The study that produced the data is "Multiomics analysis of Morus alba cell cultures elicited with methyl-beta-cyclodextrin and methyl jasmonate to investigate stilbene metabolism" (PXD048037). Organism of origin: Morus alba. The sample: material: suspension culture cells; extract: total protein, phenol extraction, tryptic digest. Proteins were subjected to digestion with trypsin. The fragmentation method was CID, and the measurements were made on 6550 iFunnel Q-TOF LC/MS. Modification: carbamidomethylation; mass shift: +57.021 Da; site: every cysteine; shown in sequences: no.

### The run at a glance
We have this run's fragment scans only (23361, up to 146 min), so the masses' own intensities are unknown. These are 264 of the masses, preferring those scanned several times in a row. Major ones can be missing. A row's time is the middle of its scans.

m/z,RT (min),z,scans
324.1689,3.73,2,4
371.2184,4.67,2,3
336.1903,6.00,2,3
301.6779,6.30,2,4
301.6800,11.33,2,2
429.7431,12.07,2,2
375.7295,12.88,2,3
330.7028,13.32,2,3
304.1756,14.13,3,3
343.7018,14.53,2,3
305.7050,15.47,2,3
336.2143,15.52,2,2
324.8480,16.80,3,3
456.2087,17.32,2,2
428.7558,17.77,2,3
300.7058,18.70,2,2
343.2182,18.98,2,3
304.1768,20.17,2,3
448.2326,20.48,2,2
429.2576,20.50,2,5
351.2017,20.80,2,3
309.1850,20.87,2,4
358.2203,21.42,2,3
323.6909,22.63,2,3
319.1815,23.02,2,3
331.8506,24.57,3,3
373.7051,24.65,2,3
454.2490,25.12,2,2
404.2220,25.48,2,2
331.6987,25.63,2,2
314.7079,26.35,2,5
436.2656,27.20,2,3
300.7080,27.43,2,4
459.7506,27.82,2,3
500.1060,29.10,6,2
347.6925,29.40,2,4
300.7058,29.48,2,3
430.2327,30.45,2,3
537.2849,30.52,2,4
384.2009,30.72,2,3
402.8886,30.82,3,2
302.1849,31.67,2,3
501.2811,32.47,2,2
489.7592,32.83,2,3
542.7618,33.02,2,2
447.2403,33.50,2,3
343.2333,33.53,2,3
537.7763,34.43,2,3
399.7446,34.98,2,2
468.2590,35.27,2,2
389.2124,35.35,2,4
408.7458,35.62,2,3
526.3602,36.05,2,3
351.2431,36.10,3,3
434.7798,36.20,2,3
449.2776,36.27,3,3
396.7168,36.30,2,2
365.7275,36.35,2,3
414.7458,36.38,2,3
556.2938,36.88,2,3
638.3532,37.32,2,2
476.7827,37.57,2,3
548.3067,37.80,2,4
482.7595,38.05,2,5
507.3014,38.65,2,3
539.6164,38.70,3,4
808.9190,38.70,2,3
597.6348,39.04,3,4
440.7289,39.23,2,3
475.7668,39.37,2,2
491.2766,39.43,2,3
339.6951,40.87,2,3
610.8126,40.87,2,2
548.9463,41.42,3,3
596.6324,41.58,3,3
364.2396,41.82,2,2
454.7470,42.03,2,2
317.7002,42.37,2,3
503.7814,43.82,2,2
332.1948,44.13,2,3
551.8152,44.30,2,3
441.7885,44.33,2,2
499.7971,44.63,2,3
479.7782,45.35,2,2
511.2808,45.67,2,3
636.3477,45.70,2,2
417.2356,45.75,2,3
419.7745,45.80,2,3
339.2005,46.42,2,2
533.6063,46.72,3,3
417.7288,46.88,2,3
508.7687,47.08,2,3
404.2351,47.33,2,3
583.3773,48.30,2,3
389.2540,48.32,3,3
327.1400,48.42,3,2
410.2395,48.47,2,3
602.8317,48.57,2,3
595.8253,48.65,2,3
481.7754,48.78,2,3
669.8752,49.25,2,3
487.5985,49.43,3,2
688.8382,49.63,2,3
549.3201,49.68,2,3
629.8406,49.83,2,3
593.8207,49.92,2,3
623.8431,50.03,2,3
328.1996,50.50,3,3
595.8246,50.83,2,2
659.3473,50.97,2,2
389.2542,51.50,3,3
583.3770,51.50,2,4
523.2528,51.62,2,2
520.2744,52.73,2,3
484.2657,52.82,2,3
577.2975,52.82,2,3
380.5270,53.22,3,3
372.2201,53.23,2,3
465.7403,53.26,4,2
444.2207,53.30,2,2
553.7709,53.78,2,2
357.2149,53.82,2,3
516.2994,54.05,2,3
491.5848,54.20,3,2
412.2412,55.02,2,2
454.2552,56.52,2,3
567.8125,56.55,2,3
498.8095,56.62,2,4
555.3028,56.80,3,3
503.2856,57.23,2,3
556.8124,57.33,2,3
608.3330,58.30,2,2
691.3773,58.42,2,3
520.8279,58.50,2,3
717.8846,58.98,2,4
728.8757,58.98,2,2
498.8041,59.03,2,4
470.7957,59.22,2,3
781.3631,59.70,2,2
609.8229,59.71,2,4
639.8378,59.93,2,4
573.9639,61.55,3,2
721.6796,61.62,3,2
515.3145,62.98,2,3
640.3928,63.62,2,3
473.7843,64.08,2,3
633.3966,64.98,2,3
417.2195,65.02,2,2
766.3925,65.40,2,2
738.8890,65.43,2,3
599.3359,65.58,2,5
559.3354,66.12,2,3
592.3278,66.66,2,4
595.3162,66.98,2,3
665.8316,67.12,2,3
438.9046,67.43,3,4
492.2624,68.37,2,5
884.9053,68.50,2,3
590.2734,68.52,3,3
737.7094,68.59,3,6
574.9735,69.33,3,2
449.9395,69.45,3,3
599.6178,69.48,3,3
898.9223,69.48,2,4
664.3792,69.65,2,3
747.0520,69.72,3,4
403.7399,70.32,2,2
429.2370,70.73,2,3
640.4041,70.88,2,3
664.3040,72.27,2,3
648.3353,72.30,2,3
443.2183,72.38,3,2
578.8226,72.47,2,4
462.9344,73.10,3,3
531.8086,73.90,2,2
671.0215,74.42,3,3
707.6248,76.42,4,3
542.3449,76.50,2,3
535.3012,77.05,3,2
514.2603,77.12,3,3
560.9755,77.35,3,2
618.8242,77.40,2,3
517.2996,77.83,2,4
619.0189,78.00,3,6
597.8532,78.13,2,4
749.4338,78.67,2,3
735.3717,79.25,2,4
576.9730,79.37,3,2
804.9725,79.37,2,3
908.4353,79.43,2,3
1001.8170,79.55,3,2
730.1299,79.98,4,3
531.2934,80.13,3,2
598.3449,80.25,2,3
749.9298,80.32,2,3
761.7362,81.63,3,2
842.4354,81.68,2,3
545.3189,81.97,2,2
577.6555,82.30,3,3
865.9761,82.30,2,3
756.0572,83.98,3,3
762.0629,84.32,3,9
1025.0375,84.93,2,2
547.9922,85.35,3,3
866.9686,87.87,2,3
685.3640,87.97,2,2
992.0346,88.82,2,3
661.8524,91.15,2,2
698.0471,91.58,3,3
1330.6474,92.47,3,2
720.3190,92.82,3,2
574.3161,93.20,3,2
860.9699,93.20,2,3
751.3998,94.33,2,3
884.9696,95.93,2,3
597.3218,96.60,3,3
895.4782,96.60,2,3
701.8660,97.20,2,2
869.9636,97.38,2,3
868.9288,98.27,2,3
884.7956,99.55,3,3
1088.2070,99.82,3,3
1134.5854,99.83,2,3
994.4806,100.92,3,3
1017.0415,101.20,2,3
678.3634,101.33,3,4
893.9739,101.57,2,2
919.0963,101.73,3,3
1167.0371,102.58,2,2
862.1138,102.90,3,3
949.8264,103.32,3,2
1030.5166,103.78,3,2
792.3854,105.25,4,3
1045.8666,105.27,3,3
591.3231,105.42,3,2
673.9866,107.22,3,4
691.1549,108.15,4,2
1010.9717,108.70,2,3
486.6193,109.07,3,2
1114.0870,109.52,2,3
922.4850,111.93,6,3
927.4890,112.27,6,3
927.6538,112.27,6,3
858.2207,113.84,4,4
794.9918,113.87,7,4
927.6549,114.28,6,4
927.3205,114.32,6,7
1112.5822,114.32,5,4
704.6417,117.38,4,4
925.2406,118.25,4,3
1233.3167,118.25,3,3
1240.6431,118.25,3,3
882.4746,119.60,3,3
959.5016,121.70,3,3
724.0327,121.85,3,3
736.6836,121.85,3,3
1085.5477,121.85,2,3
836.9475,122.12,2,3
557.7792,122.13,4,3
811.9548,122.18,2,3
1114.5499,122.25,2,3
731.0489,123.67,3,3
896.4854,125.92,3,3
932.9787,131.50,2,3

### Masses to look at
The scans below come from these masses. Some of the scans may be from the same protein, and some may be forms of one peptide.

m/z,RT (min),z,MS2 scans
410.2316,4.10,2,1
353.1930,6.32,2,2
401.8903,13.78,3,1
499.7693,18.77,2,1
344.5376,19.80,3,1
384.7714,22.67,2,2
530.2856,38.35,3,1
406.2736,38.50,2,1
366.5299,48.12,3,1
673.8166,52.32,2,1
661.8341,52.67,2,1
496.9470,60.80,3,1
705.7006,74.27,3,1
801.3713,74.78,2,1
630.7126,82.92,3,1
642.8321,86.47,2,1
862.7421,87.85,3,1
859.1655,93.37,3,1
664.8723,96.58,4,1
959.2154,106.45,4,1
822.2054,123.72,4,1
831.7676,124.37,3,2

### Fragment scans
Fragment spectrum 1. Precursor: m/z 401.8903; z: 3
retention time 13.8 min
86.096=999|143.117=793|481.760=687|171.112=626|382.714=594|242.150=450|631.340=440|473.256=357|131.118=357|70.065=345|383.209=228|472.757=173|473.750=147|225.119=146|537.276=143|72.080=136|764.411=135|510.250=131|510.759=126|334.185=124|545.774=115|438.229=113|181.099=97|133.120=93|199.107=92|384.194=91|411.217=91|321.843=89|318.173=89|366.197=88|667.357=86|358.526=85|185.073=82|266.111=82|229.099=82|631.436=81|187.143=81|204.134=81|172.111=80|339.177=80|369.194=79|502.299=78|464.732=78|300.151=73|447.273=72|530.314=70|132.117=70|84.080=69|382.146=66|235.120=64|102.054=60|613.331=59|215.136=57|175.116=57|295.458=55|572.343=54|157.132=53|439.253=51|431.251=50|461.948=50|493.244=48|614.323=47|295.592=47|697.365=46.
Matched peaks: 175.116 is y1 +R; 530.314 is y4 +QQV; 667.357 is y5 +H; 334.185 is y5++; 764.411 is y6 +P; 382.714 is y6++; 481.760 is y8++ +PT; 242.150 is b2 +LQ; 472.757 is y8-H2O++; 473.256 is y8-NH3++; 537.276 is y9-NH3++; 225.119 is b2-NH3; 171.112 is internal-PT-CO; 181.099 is internal-PT-H2O; 199.107 is internal-PT; 235.120 is internal-PH; 70.065 is Imm-P; 72.080 is Imm-V; 86.096 is Imm-L/I
First choice: LQPTPHQQVR
Confidence: 0.95
From: Endosulphine (L484_015675, W9SPI8, Morus notabilis)

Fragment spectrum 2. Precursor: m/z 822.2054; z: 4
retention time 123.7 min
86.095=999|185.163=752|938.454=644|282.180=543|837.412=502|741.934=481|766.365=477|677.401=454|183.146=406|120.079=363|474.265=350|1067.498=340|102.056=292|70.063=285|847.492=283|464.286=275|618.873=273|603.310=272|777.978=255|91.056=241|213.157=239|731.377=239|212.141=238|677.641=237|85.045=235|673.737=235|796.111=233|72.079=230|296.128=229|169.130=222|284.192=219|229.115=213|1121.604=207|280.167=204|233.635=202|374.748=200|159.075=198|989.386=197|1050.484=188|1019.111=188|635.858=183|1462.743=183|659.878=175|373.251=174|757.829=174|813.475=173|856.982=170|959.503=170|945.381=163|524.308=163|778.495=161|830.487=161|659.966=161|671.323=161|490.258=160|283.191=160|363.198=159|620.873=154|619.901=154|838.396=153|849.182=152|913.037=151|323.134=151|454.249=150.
Matched peaks: 474.265 is y4; 603.310 is y5 +E; 766.365 is y6 +Y; 837.412 is y7 +A; 938.454 is y8 +T; 1067.498 is y9 +E; 731.377 is y13++; 213.157 is b2 +VI; 284.192 is b3 +A; 741.934 is b13++; 913.037 is b17++; 1050.484 is y9-NH3; 618.873 is b11-H2O++; 847.492 is b16-H2O++; 185.163 is a2; 159.075 is internal-AS; 282.180 is internal-PLA; 524.308 is internal-PLAIE; 70.063 is Imm-P; 72.079 is Imm-V; 86.095 is Imm-L/I; 102.056 is Imm-E; 120.079 is Imm-F
First choice: VIALKPK(carb)NLSFVEAASLPLAIETAYEGLER
Confidence: 0.20
Competing matches: VIALK(carb)PKNLSFVEAASLPLAIETAYEGLER (0.15); something else (0.65)
These differ only in where the modification sits.
From: Quinone oxidoreductase-like protein (L484_020497, W9S0M4, Morus notabilis), if the peptide is right

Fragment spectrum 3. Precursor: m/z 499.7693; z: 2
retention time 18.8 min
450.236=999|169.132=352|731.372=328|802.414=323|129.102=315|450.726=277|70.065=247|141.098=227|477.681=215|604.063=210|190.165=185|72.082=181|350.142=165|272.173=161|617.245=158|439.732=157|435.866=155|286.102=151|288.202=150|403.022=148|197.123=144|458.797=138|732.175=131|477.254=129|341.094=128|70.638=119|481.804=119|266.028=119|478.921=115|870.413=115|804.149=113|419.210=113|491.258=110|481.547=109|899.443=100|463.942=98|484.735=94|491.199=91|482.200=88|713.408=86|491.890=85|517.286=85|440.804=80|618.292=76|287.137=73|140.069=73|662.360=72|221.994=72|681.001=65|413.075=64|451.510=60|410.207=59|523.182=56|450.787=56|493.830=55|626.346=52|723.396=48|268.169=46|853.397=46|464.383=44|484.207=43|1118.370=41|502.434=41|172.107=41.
Matched peaks: 618.292 is y5; 731.372 is y6 +L; 802.414 is y7 +A; 450.236 is y8++ +P; 268.169 is b3 +VPA; 723.396 is b7; 129.102 is y1-H2O; 169.132 is a2; 491.258 is precursor-NH3++; 70.065 is Imm-P; 72.082 is Imm-V
First choice: VPALNNNEK
Confidence: 0.95
From: Protein E6 (L484_015064, W9SHQ7, Morus notabilis)

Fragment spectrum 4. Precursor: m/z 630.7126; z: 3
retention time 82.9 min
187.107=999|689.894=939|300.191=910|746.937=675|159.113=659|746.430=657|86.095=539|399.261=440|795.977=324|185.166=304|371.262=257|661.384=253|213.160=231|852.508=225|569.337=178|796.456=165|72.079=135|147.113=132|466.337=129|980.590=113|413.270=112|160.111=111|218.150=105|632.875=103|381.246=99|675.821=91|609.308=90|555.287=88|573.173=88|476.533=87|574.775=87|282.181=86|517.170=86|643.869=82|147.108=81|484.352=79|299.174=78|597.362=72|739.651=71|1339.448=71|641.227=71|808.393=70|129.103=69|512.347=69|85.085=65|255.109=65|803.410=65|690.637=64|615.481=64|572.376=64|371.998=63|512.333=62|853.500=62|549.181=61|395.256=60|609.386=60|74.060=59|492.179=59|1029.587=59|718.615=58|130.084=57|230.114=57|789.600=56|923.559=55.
Matched peaks: 147.113 is y1 +K; 74.060 is y1++; 218.150 is y2 +A; 572.376 is y5 +IQL; 923.559 is y8 +THI; 980.590 is y9 +G; 597.362 is y12++ +GGV; 632.875 is y13++ +A; 661.384 is y14++ +G; 689.894 is y15++ +G; 746.430 is y16++ +L; 795.977 is y17++ +V; 852.508 is y18++ +L; 187.107 is b2 +SV; 300.191 is b3 +L; 399.261 is b4 +V; 512.347 is b5 +L; 129.103 is y1-H2O; 130.084 is y1-NH3; 282.181 is b3-H2O; 381.246 is b4-H2O; 159.113 is a2; 484.352 is a5; 185.166 is internal-VL-CO; 213.160 is internal-VL; 299.174 is internal-LGGA; 72.079 is Imm-V; 86.095 is Imm-L/I; 746.937 is y16++ isotope
First choice: SVLVLGGAGGVGTHIIQLAK
Confidence: 0.99
From: Quinone oxidoreductase-like protein (L484_020497, W9S0M4, Morus notabilis)

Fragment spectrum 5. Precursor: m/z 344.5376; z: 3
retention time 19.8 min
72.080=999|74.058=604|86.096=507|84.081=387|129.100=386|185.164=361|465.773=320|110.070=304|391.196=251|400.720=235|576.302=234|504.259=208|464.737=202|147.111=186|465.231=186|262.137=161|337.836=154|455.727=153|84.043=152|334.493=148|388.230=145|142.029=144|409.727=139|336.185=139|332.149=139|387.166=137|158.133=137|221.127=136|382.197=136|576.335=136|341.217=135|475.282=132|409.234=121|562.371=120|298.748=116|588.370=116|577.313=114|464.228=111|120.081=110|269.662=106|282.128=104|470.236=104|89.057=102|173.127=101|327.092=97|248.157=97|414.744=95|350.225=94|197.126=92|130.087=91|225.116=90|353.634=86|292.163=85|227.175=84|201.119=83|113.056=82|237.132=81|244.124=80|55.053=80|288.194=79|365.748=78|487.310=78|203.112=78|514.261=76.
Matched peaks: 147.111 is y1 +K; 470.236 is y4 +HEG; 292.163 is y5++ +L; 237.132 is b2 +HV; 562.371 is b5 +VLL; 350.225 is b6++ +H; 414.744 is b7++ +E; 130.087 is y1-NH3; 341.217 is b6-H2O++; 72.080 is Imm-V; 84.043 is Imm-E-H2O; 84.081 is Imm-K-NH3; 86.096 is Imm-L/I; 110.070 is Imm-H
First choice: HVVLLHEGK
Confidence: 0.50
Competing matches: something else (0.50)
From: Uncharacterized protein (L484_023546, W9RHF0, Morus notabilis), if the peptide is right

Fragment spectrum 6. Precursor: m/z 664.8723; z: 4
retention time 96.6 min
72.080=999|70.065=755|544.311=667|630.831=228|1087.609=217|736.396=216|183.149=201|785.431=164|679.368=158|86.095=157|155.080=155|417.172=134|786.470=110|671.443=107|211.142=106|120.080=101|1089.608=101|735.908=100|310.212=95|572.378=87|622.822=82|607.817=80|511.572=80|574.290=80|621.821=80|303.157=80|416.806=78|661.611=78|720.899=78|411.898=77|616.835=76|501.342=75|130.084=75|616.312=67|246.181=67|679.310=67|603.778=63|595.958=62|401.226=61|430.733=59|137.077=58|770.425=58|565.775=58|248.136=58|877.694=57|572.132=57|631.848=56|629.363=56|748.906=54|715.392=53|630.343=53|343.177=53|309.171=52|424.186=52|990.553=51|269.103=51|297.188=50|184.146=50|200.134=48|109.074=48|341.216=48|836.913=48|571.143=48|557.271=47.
Matched peaks: 246.181 is y2 +VK; 501.342 is y5 +GVV; 572.378 is y6 +A; 671.443 is y7 +V; 786.470 is y8 +D; 990.553 is y10 +GF; 1087.609 is y11 +P; 544.311 is y11++; 269.103 is b2 +MH; 430.733 is b7++; 574.290 is b10++ +ADT; 630.831 is b11++ +L; 679.368 is b12++ +P; 735.908 is b13++ +I; 785.431 is b14++ +V; 130.084 is y1-NH3; 565.775 is b10-NH3++; 621.821 is b11-H2O++; 155.080 is internal-PG; 183.149 is internal-LP-CO; 211.142 is internal-LP; 310.212 is internal-PIV; 70.065 is Imm-P; 72.080 is Imm-V; 86.095 is Imm-L/I; 120.080 is Imm-F
First choice: MHGLLK(carb)HADTLPIVPGFDVAGVVVK
Confidence: 0.75
Competing matches: something else (0.25)
From: Quinone oxidoreductase-like protein (L484_020497, W9S0M4, Morus notabilis), if the peptide is right

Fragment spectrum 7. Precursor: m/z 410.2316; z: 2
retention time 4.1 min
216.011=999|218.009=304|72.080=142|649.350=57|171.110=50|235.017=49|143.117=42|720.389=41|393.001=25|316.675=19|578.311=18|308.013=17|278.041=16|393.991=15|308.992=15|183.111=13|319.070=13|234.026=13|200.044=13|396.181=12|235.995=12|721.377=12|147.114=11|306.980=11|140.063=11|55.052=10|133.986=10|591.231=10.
Matched peaks: 147.114 is y1 +K; 578.311 is y6; 649.350 is y7 +A; 720.389 is y8 +A; 171.110 is b2 +VA; 143.117 is a2; 72.080 is Imm-V
First choice: VAATASTAK
Confidence: 0.99
From: Quinone oxidoreductase-like protein (L484_020497, W9S0M4, Morus notabilis)

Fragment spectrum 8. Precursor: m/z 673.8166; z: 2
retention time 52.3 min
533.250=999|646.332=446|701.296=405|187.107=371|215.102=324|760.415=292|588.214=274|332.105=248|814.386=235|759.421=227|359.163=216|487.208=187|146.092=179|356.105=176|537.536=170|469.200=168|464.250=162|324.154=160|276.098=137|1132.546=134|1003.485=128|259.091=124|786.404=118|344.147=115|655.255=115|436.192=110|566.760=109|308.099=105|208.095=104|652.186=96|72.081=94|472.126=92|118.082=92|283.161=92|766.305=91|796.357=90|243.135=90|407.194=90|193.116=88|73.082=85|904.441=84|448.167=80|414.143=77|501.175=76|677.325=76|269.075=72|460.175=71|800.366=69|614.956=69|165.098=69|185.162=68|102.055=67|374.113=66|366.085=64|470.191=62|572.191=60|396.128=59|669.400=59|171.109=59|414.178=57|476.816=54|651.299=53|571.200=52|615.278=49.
Matched peaks: 436.192 is y3 +TCR; 533.250 is y4 +P; 646.332 is y5 +I; 759.421 is y6 +I; 1003.485 is y8 +DE; 1132.546 is y9 +E; 566.760 is y9++; 215.102 is b2 +DV; 344.147 is b3 +E; 588.214 is b5 +DE; 701.296 is b6 +I; 814.386 is b7 +I; 796.357 is b7-H2O; 187.107 is a2; 243.135 is internal-EI; 72.081 is Imm-V; 102.055 is Imm-E
First choice: DVEDEIIPTCR
Confidence: 0.75
Competing matches: DVEEDIIPTCR (0.25)
Different peptides fit this precursor.
From: NADP-dependent oxidoreductase domain-containing protein (L484_021750, W9RWG0, Morus notabilis), if the peptide is right

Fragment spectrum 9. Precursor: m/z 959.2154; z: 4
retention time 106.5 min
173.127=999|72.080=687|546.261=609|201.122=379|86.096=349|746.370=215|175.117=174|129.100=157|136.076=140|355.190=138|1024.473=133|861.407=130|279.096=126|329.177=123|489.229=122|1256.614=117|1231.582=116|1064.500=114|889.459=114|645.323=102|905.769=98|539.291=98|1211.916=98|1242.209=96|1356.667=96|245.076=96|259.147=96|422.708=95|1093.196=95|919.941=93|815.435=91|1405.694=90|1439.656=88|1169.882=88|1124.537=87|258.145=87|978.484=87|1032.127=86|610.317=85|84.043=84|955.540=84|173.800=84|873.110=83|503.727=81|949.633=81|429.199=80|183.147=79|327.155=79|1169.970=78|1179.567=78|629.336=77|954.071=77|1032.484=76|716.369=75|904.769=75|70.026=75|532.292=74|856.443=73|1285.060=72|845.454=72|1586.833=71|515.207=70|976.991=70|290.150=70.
Matched peaks: 175.117 is y1 +R; 290.150 is y2 +D; 546.261 is y5 +GQA; 645.323 is y6 +V; 746.370 is y7 +T; 861.407 is y8 +D; 1024.473 is y9 +Y; 919.941 is y16++; 1093.196 is y28+++; 1211.916 is y32+++; 201.122 is b2 +SL; 258.145 is b3 +G; 329.177 is b4 +A; 856.443 is b9; 1405.694 is b25++; 503.727 is y9-H2O++; 539.291 is b6-H2O; 610.317 is b7-H2O; 173.127 is a2; 245.076 is internal-ED; 279.096 is internal-DY; 72.080 is Imm-V; 86.096 is Imm-L/I; 136.076 is Imm-Y
First choice: SLGADLAIDYTKENFEDLPEKFDVVYDTVGQADR
Confidence: 0.90
From: Quinone oxidoreductase-like protein (L484_020497, W9S0M4, Morus notabilis)

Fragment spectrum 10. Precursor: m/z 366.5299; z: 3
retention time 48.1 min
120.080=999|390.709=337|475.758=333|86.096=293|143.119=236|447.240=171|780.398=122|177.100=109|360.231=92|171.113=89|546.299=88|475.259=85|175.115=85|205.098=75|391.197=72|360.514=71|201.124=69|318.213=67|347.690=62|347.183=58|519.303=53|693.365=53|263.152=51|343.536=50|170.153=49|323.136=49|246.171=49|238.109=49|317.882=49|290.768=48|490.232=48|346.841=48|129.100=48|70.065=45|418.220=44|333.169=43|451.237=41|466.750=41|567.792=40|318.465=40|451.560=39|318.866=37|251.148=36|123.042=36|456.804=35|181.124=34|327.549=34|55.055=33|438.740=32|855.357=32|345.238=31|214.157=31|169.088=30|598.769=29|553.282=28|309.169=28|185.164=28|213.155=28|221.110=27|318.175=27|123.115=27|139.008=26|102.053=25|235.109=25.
Matched peaks: 360.231 is y3 +GKR; 475.259 is y4 +D; 546.299 is y5 +A; 693.365 is y6 +F; 347.183 is y6++; 780.398 is y7 +S; 390.709 is y7++; 447.240 is y8++ +I; 475.758 is y9++ +G; 205.098 is b2 +FG; 318.175 is b3 +I; 438.740 is y8-NH3++; 466.750 is y9-H2O++; 177.100 is a2; 143.119 is internal-GI-CO; 171.113 is internal-GI; 201.124 is internal-IS; 86.096 is Imm-L/I; 120.080 is Imm-F
First choice: FGISFADGKR
Confidence: 0.99
From: NADP-dependent oxidoreductase domain-containing protein (L484_021750, W9RWG0, Morus notabilis)

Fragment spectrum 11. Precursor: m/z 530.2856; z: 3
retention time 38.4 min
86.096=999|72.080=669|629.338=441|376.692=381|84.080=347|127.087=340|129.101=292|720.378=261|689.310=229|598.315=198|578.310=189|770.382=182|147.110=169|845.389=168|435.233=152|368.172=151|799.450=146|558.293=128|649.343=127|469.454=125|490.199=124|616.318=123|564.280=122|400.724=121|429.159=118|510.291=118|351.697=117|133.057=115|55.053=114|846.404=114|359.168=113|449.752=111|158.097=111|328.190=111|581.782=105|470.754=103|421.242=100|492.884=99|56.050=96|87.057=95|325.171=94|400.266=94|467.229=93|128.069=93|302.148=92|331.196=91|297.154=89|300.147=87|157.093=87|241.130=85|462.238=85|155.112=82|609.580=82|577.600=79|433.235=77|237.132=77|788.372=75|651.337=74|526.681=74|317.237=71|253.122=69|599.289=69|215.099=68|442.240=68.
Matched peaks: 147.110 is y1 +K; 578.310 is y6; 649.343 is y7 +A; 325.171 is y7++; 720.378 is y8 +A; 237.132 is b2 +HV; 599.289 is b6; 300.147 is b6++; 770.382 is b7 +K(carb); 435.233 is b8++ +V; 470.754 is b9++ +A; 129.101 is y1-H2O; 351.697 is y8-H2O++; 376.692 is b7-H2O++; 462.238 is b9-NH3++; 72.080 is Imm-V; 84.080 is Imm-K-NH3
First choice: HVFGASK(carb)VAATASTAK
Confidence: 0.40
Competing matches: something else (0.60)
From: Quinone oxidoreductase-like protein (L484_020497, W9S0M4, Morus notabilis), if the peptide is right

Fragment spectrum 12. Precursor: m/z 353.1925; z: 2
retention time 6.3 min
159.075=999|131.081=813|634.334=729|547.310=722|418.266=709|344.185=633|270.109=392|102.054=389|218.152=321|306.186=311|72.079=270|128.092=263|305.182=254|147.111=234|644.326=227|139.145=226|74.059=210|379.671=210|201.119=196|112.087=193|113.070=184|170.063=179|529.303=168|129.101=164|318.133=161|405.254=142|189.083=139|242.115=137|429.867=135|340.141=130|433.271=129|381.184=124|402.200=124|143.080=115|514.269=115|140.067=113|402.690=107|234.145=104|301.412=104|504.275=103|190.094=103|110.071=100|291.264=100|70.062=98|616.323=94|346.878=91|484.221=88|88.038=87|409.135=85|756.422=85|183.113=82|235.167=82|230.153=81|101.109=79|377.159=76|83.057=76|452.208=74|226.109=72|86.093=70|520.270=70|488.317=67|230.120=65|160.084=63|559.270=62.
Matched peaks: 147.111 is y1 +K; 218.152 is y2 +A; 305.182 is y3 +S; 418.266 is y4 +L; 547.310 is y5 +E; 159.075 is b2 +SA; 559.270 is b6; 129.101 is y1-H2O; 201.119 is y2-NH3; 529.303 is y5-H2O; 270.109 is b3-H2O; 131.081 is a2; 344.185 is precursor-H2O++; 102.054 is Imm-E
First choice: SAELSAK
Confidence: 0.95
From: DNA repair protein rhp54 (L484_027542, W9RY74, Morus notabilis)

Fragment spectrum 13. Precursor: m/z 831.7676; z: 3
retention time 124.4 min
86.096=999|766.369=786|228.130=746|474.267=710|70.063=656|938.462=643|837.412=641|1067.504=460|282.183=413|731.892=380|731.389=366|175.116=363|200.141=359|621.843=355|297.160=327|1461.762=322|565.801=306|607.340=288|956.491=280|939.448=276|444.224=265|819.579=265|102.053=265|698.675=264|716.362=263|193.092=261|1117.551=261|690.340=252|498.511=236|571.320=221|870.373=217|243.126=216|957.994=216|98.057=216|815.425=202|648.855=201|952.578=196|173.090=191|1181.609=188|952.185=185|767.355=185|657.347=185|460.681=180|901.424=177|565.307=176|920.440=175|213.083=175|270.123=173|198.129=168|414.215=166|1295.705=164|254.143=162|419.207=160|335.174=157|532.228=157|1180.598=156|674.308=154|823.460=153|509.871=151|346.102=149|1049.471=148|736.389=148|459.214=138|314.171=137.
Matched peaks: 175.116 is y1 +R; 474.267 is y4 +GLE; 766.369 is y6 +YE; 837.412 is y7 +A; 419.207 is y7++; 938.462 is y8 +T; 1067.504 is y9 +E; 1180.598 is y10 +I; 1461.762 is y13 +PLA; 731.389 is y13++; 228.130 is b2 +NL; 690.340 is b6; 920.440 is y8-H2O; 1049.471 is y9-H2O; 957.994 is y18-H2O++; 1181.609 is y22-NH3++; 297.160 is b3-H2O; 444.224 is b4-H2O; 901.424 is b9-H2O; 1295.705 is b13-H2O; 200.141 is a2; 282.183 is internal-PLA; 314.171 is internal-AIE; 70.063 is Imm-P; 86.096 is Imm-L/I; 731.892 is y13++ isotope
First choice: NLSFVEAASLPLAIETAYEGLER
Confidence: 0.90
From: Quinone oxidoreductase-like protein (L484_020497, W9S0M4, Morus notabilis)

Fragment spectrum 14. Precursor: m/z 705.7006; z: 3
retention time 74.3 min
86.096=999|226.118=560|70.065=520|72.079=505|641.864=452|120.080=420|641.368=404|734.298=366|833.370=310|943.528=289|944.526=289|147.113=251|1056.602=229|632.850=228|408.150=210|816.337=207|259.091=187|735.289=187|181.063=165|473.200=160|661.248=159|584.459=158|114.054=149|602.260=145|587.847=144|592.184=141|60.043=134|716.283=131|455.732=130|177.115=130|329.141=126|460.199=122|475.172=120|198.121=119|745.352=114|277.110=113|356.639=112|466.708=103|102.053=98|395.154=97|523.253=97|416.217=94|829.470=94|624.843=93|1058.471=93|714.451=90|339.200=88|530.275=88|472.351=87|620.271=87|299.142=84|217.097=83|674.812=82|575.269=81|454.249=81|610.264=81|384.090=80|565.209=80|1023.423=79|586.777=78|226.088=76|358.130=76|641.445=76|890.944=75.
Matched peaks: none
First choice: no confident match

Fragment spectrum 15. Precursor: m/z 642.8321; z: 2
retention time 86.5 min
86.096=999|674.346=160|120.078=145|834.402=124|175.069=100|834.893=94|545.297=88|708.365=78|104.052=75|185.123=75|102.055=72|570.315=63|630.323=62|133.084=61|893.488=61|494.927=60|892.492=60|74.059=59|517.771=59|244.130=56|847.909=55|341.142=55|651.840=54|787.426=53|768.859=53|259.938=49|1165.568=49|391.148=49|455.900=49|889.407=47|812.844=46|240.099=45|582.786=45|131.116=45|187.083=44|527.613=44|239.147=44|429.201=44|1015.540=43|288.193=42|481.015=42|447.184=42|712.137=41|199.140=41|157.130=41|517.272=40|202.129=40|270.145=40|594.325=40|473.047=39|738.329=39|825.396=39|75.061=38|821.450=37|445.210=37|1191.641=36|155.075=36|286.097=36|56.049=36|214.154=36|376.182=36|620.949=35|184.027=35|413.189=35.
Matched peaks: none
First choice: no confident match

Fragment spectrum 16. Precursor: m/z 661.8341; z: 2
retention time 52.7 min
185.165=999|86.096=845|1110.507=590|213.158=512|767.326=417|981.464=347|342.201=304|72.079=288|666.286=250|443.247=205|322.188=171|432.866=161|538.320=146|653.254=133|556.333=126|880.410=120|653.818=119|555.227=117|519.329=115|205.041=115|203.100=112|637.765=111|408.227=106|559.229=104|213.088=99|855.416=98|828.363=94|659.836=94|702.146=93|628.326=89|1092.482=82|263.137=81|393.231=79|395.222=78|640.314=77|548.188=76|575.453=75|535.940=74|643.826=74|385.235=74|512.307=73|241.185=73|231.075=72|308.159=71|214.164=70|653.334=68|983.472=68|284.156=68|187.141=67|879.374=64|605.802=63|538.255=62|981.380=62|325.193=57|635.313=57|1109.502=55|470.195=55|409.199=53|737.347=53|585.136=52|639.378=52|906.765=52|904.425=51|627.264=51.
Matched peaks: 322.188 is y2 +FR; 666.286 is y5 +DND; 767.326 is y6 +T; 880.410 is y7 +L; 981.464 is y8 +T; 1110.507 is y9 +E; 213.158 is b2 +LV; 342.201 is b3 +E; 443.247 is b4 +T; 556.333 is b5 +L; 1092.482 is y9-H2O; 538.320 is b5-H2O; 639.378 is b6-H2O; 983.472 is b9-H2O; 185.165 is a2; 72.079 is Imm-V; 86.096 is Imm-L/I
First choice: LVETLTDNDFR
Confidence: 0.99
From: NADP-dependent oxidoreductase domain-containing protein (L484_021750, W9RWG0, Morus notabilis)

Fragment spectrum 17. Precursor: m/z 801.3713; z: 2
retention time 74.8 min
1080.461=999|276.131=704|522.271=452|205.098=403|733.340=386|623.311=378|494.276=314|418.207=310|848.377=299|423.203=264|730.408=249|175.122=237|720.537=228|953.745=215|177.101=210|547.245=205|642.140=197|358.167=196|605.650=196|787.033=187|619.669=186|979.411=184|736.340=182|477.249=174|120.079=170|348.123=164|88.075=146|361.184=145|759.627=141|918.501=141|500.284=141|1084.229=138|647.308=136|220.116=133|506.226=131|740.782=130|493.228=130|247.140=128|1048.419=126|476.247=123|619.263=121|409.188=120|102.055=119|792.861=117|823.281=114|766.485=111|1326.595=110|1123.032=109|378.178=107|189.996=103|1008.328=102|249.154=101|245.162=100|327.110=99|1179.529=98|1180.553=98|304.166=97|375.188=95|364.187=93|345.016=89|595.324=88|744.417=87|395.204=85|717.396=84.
Matched peaks: 175.122 is y1 +R; 361.184 is y3 +AD; 418.207 is y4 +G; 547.245 is y5 +E; 733.340 is y7 +SV; 848.377 is y8 +D; 979.411 is y9 +M; 1080.461 is y10 +T; 1179.529 is y11 +V; 1326.595 is y12 +F; 205.098 is b2 +GF; 276.131 is b3 +A; 423.203 is b4 +F; 522.271 is b5 +V; 623.311 is b6 +T; 358.167 is y7-H2O++; 736.340 is b7-H2O; 177.101 is a2; 494.276 is a5; 595.324 is a6; 792.861 is precursor-NH3++; 348.123 is internal-TMD; 102.055 is Imm-E; 120.079 is Imm-F
First choice: GFAFVTMDSVEGADR
Confidence: 0.99
From: Ankyrin repeat domain-containing protein (L484_026610, W9SCJ5, Morus notabilis)

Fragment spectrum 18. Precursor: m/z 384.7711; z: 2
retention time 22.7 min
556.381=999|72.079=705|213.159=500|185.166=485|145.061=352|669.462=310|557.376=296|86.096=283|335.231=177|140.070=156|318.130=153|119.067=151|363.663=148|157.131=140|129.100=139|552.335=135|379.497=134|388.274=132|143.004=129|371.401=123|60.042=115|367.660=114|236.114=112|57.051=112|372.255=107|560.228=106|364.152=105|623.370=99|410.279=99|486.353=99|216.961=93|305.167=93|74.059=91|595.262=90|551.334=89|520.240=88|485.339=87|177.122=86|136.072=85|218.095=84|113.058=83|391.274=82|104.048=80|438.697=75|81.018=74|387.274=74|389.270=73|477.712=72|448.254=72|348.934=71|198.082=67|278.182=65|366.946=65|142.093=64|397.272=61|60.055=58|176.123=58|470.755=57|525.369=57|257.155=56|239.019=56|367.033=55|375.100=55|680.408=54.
Matched peaks: 372.255 is y3 +KPK; 485.339 is y4 +L; 556.381 is y5 +A; 669.462 is y6 +L; 335.231 is y6++; 213.159 is b2 +VL; 397.272 is b4 +AL; 525.369 is b5 +K; 129.100 is y1-H2O; 185.166 is a2; 72.079 is Imm-V; 86.096 is Imm-L/I
First choice: VLALKPK
Confidence: 0.45
Competing matches: VIALKPK (0.45)
I/L variants: identical fragment masses.
From: Quinone oxidoreductase-like protein (L484_020497, W9S0M4, Morus notabilis)

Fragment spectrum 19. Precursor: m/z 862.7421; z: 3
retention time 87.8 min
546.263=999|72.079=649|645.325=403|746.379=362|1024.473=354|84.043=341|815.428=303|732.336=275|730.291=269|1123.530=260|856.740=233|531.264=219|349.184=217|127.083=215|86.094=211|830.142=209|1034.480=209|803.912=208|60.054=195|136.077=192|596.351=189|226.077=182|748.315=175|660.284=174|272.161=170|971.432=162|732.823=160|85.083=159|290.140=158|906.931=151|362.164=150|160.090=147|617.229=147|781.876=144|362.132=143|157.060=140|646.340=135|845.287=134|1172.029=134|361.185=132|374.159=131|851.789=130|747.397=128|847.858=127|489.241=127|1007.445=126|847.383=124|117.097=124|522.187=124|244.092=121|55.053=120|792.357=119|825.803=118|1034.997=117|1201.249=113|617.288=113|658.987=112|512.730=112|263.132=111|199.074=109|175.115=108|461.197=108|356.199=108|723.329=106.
Relative to scan 9, this peptide measures about 1247.63 Da lighter. Shared peaks include that scan's y5, y6, y7 and y9. Shifted by that mass, divided by the ion's charge: scan 9's b25++ to 781.876 (b13++ here).
Matched peaks: 290.140 is y2 +DR; 361.185 is y3 +A; 489.241 is y4 +Q; 546.263 is y5 +G; 645.325 is y6 +V; 746.379 is y7 +T; 1024.473 is y9 +YD; 512.730 is y9++; 1123.530 is y10 +V; 244.092 is b2 +EN; 748.315 is b6; 732.336 is b12++; 781.876 is b13++ +V; 971.432 is b16++ +YDT; 1007.445 is y9-NH3; 617.229 is b5-H2O; 730.291 is b6-H2O; 723.329 is b12-H2O++; 856.740 is precursor-H2O+++; 617.288 is internal-PEKFD; 72.079 is Imm-V; 84.043 is Imm-E-H2O; 86.094 is Imm-L/I; 136.077 is Imm-Y
First choice: ENFEDLPEKFDVVYDTVGQADR
Confidence: 0.90
From: Quinone oxidoreductase-like protein (L484_020497, W9S0M4, Morus notabilis)

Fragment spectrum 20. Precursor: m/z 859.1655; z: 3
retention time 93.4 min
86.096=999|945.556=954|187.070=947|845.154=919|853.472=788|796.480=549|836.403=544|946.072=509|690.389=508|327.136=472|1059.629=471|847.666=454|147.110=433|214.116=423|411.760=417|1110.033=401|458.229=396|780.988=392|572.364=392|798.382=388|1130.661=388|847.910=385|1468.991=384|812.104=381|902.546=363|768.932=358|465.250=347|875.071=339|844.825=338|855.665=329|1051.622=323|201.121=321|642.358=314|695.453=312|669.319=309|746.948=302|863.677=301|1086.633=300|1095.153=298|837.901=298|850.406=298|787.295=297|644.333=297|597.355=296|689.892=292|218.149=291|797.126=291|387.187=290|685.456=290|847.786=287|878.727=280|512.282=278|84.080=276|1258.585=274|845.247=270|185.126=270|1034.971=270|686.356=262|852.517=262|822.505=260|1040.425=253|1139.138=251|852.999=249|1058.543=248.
Matched peaks: 218.149 is y2 +AK; 685.456 is y6; 822.505 is y7 +H; 411.760 is y7++; 597.355 is y12++; 689.892 is y15++ +GGA; 852.517 is y18++ +LVL; 945.556 is y20++ +SV; 1059.629 is y22++ +GK(carb); 1095.153 is y23++ +A; 187.070 is b2 +GE; 387.187 is b4 +LS; 458.229 is b5 +A; 686.356 is b7 +GK(carb); 201.121 is y2-NH3; 1086.633 is y23-NH3++; 669.319 is b7-NH3; 853.472 is precursor-NH3+++; 214.116 is internal-GGV; 84.080 is Imm-K-NH3; 86.096 is Imm-L/I
First choice: GELSAGK(carb)SVLVLGGAGGVGTHIIQLAK
Confidence: 0.40
Competing matches: something else (0.60)
From: Quinone oxidoreductase-like protein (L484_020497, W9S0M4, Morus notabilis), if the peptide is right

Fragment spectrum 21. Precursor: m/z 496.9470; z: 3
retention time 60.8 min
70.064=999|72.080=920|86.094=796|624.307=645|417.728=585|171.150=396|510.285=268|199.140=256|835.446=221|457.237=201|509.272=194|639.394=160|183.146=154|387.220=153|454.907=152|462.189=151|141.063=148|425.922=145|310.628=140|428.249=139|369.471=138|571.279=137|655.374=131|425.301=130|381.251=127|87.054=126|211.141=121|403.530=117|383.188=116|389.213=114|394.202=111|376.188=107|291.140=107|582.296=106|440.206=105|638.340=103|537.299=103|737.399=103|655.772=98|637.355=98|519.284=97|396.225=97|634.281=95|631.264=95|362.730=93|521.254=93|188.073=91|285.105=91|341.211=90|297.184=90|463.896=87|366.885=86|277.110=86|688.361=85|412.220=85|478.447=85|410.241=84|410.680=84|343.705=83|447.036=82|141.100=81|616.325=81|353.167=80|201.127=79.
Matched peaks: 624.307 is y4; 737.399 is y5 +I; 417.728 is y6++ +P; 199.140 is b2 +VV; 428.249 is b5 +AAS; 655.374 is b7 +LN; 410.241 is b5-H2O; 637.355 is b7-H2O; 638.340 is b7-NH3; 171.150 is a2; 412.220 is internal-SLNP; 70.064 is Imm-P; 72.080 is Imm-V; 86.094 is Imm-L/I; 87.054 is Imm-N
First choice: VVAASLNPIDYK(carb)R
Confidence: 0.40
Competing matches: something else (0.60)
From: Quinone oxidoreductase-like protein (L484_020497, W9S0M4, Morus notabilis), if the peptide is right

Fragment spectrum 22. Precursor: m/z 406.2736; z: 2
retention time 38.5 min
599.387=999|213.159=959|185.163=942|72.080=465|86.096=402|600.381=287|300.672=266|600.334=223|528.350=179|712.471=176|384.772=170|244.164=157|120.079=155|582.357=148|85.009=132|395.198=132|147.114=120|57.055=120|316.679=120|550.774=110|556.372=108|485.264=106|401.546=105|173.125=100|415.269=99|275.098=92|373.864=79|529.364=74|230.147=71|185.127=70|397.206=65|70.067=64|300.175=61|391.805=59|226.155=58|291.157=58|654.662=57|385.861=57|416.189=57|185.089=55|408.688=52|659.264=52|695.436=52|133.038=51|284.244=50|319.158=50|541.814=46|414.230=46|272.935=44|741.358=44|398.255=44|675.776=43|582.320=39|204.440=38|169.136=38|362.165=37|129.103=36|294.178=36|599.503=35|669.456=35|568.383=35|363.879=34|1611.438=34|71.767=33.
Matched peaks: 147.114 is y1 +K; 244.164 is y2 +P; 415.269 is y3 +K(carb); 528.350 is y4 +L; 599.387 is y5 +A; 712.471 is y6 +I; 213.159 is b2 +VI; 568.383 is b5 +ALK(carb); 129.103 is y1-H2O; 226.155 is y2-H2O; 582.357 is y5-NH3; 695.436 is y6-NH3; 185.163 is a2; 185.127 is internal-IA; 70.067 is Imm-P; 72.080 is Imm-V; 86.096 is Imm-L/I
First choice: VIALK(carb)PK
Confidence: 0.70
Competing matches: VLALK(carb)PK (0.20)
I/L variants: identical fragment masses.
From: Quinone oxidoreductase-like protein (L484_020497, W9S0M4, Morus notabilis)

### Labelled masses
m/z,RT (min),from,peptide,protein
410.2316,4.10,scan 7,VAATASTAK,Quinone oxidoreductase-like protein (W9S0M4)
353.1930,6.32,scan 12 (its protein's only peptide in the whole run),SAELSAK,DNA repair protein rhp54 (W9RY74) (rests on one peptide)
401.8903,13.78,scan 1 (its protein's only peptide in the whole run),LQPTPHQQVR,Endosulphine (W9SPI8) (rests on one peptide)
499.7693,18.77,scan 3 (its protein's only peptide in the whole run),VPALNNNEK,Protein E6 (W9SHQ7) (rests on one peptide)
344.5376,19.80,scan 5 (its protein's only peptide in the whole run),HVVLLHEGK (uncertain),"Uncharacterized protein (W9RHF0), if the peptide is right (rests on one peptide)"
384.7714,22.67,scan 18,VLALKPK (I or L uncertain),Quinone oxidoreductase-like protein (W9S0M4)
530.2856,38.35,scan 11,HVFGASK(carb)VAATASTAK (only a guess),"Quinone oxidoreductase-like protein (W9S0M4), if the peptide is right"
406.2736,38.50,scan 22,VIALK(carb)PK (I or L uncertain),Quinone oxidoreductase-like protein (W9S0M4)
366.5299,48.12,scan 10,FGISFADGKR,NADP-dependent oxidoreductase domain-containing protein (W9RWG0)
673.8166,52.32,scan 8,DVEDEIIPTCR (uncertain),"NADP-dependent oxidoreductase domain-containing protein (W9RWG0), if the peptide is right"
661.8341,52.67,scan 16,LVETLTDNDFR,NADP-dependent oxidoreductase domain-containing protein (W9RWG0)
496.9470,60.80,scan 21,VVAASLNPIDYK(carb)R (only a guess),"Quinone oxidoreductase-like protein (W9S0M4), if the peptide is right"
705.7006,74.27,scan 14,no label,-
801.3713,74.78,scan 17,GFAFVTMDSVEGADR,Ankyrin repeat domain-containing protein (W9SCJ5)
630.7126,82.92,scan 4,SVLVLGGAGGVGTHIIQLAK,Quinone oxidoreductase-like protein (W9S0M4)
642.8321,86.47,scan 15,no label,-
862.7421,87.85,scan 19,ENFEDLPEKFDVVYDTVGQADR,Quinone oxidoreductase-like protein (W9S0M4)
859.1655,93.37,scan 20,GELSAGK(carb)SVLVLGGAGGVGTHIIQLAK (only a guess),"Quinone oxidoreductase-like protein (W9S0M4), if the peptide is right"
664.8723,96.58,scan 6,MHGLLK(carb)HADTLPIVPGFDVAGVVVK (uncertain),"Quinone oxidoreductase-like protein (W9S0M4), if the peptide is right"
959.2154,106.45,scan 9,SLGADLAIDYTKENFEDLPEKFDVVYDTVGQADR,Quinone oxidoreductase-like protein (W9S0M4)
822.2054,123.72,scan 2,VIALKPK(carb)NLSFVEAASLPLAIETAYEGLER (only a guess),"Quinone oxidoreductase-like protein (W9S0M4), if the peptide is right"
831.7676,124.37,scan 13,NLSFVEAASLPLAIETAYEGLER,Quinone oxidoreductase-like protein (W9S0M4)

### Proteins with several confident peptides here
- Scans 4, 7, 9, 13, 18, 19 and 22: 7 peptides of Quinone oxidoreductase-like protein (L484_020497, W9S0M4, Morus notabilis). These scans cover residues 130-159, 167-186, 194-202 and 208-241 of its 323 residues. Scans 2, 6, 11, 20 and 21 may belong here too.
- Scans 10 and 16: 2 peptides of NADP-dependent oxidoreductase domain-containing protein (L484_021750, W9RWG0, Morus notabilis). These scans cover residues 87-96 and 246-256 of its 369 residues. Scan 8 may belong here too.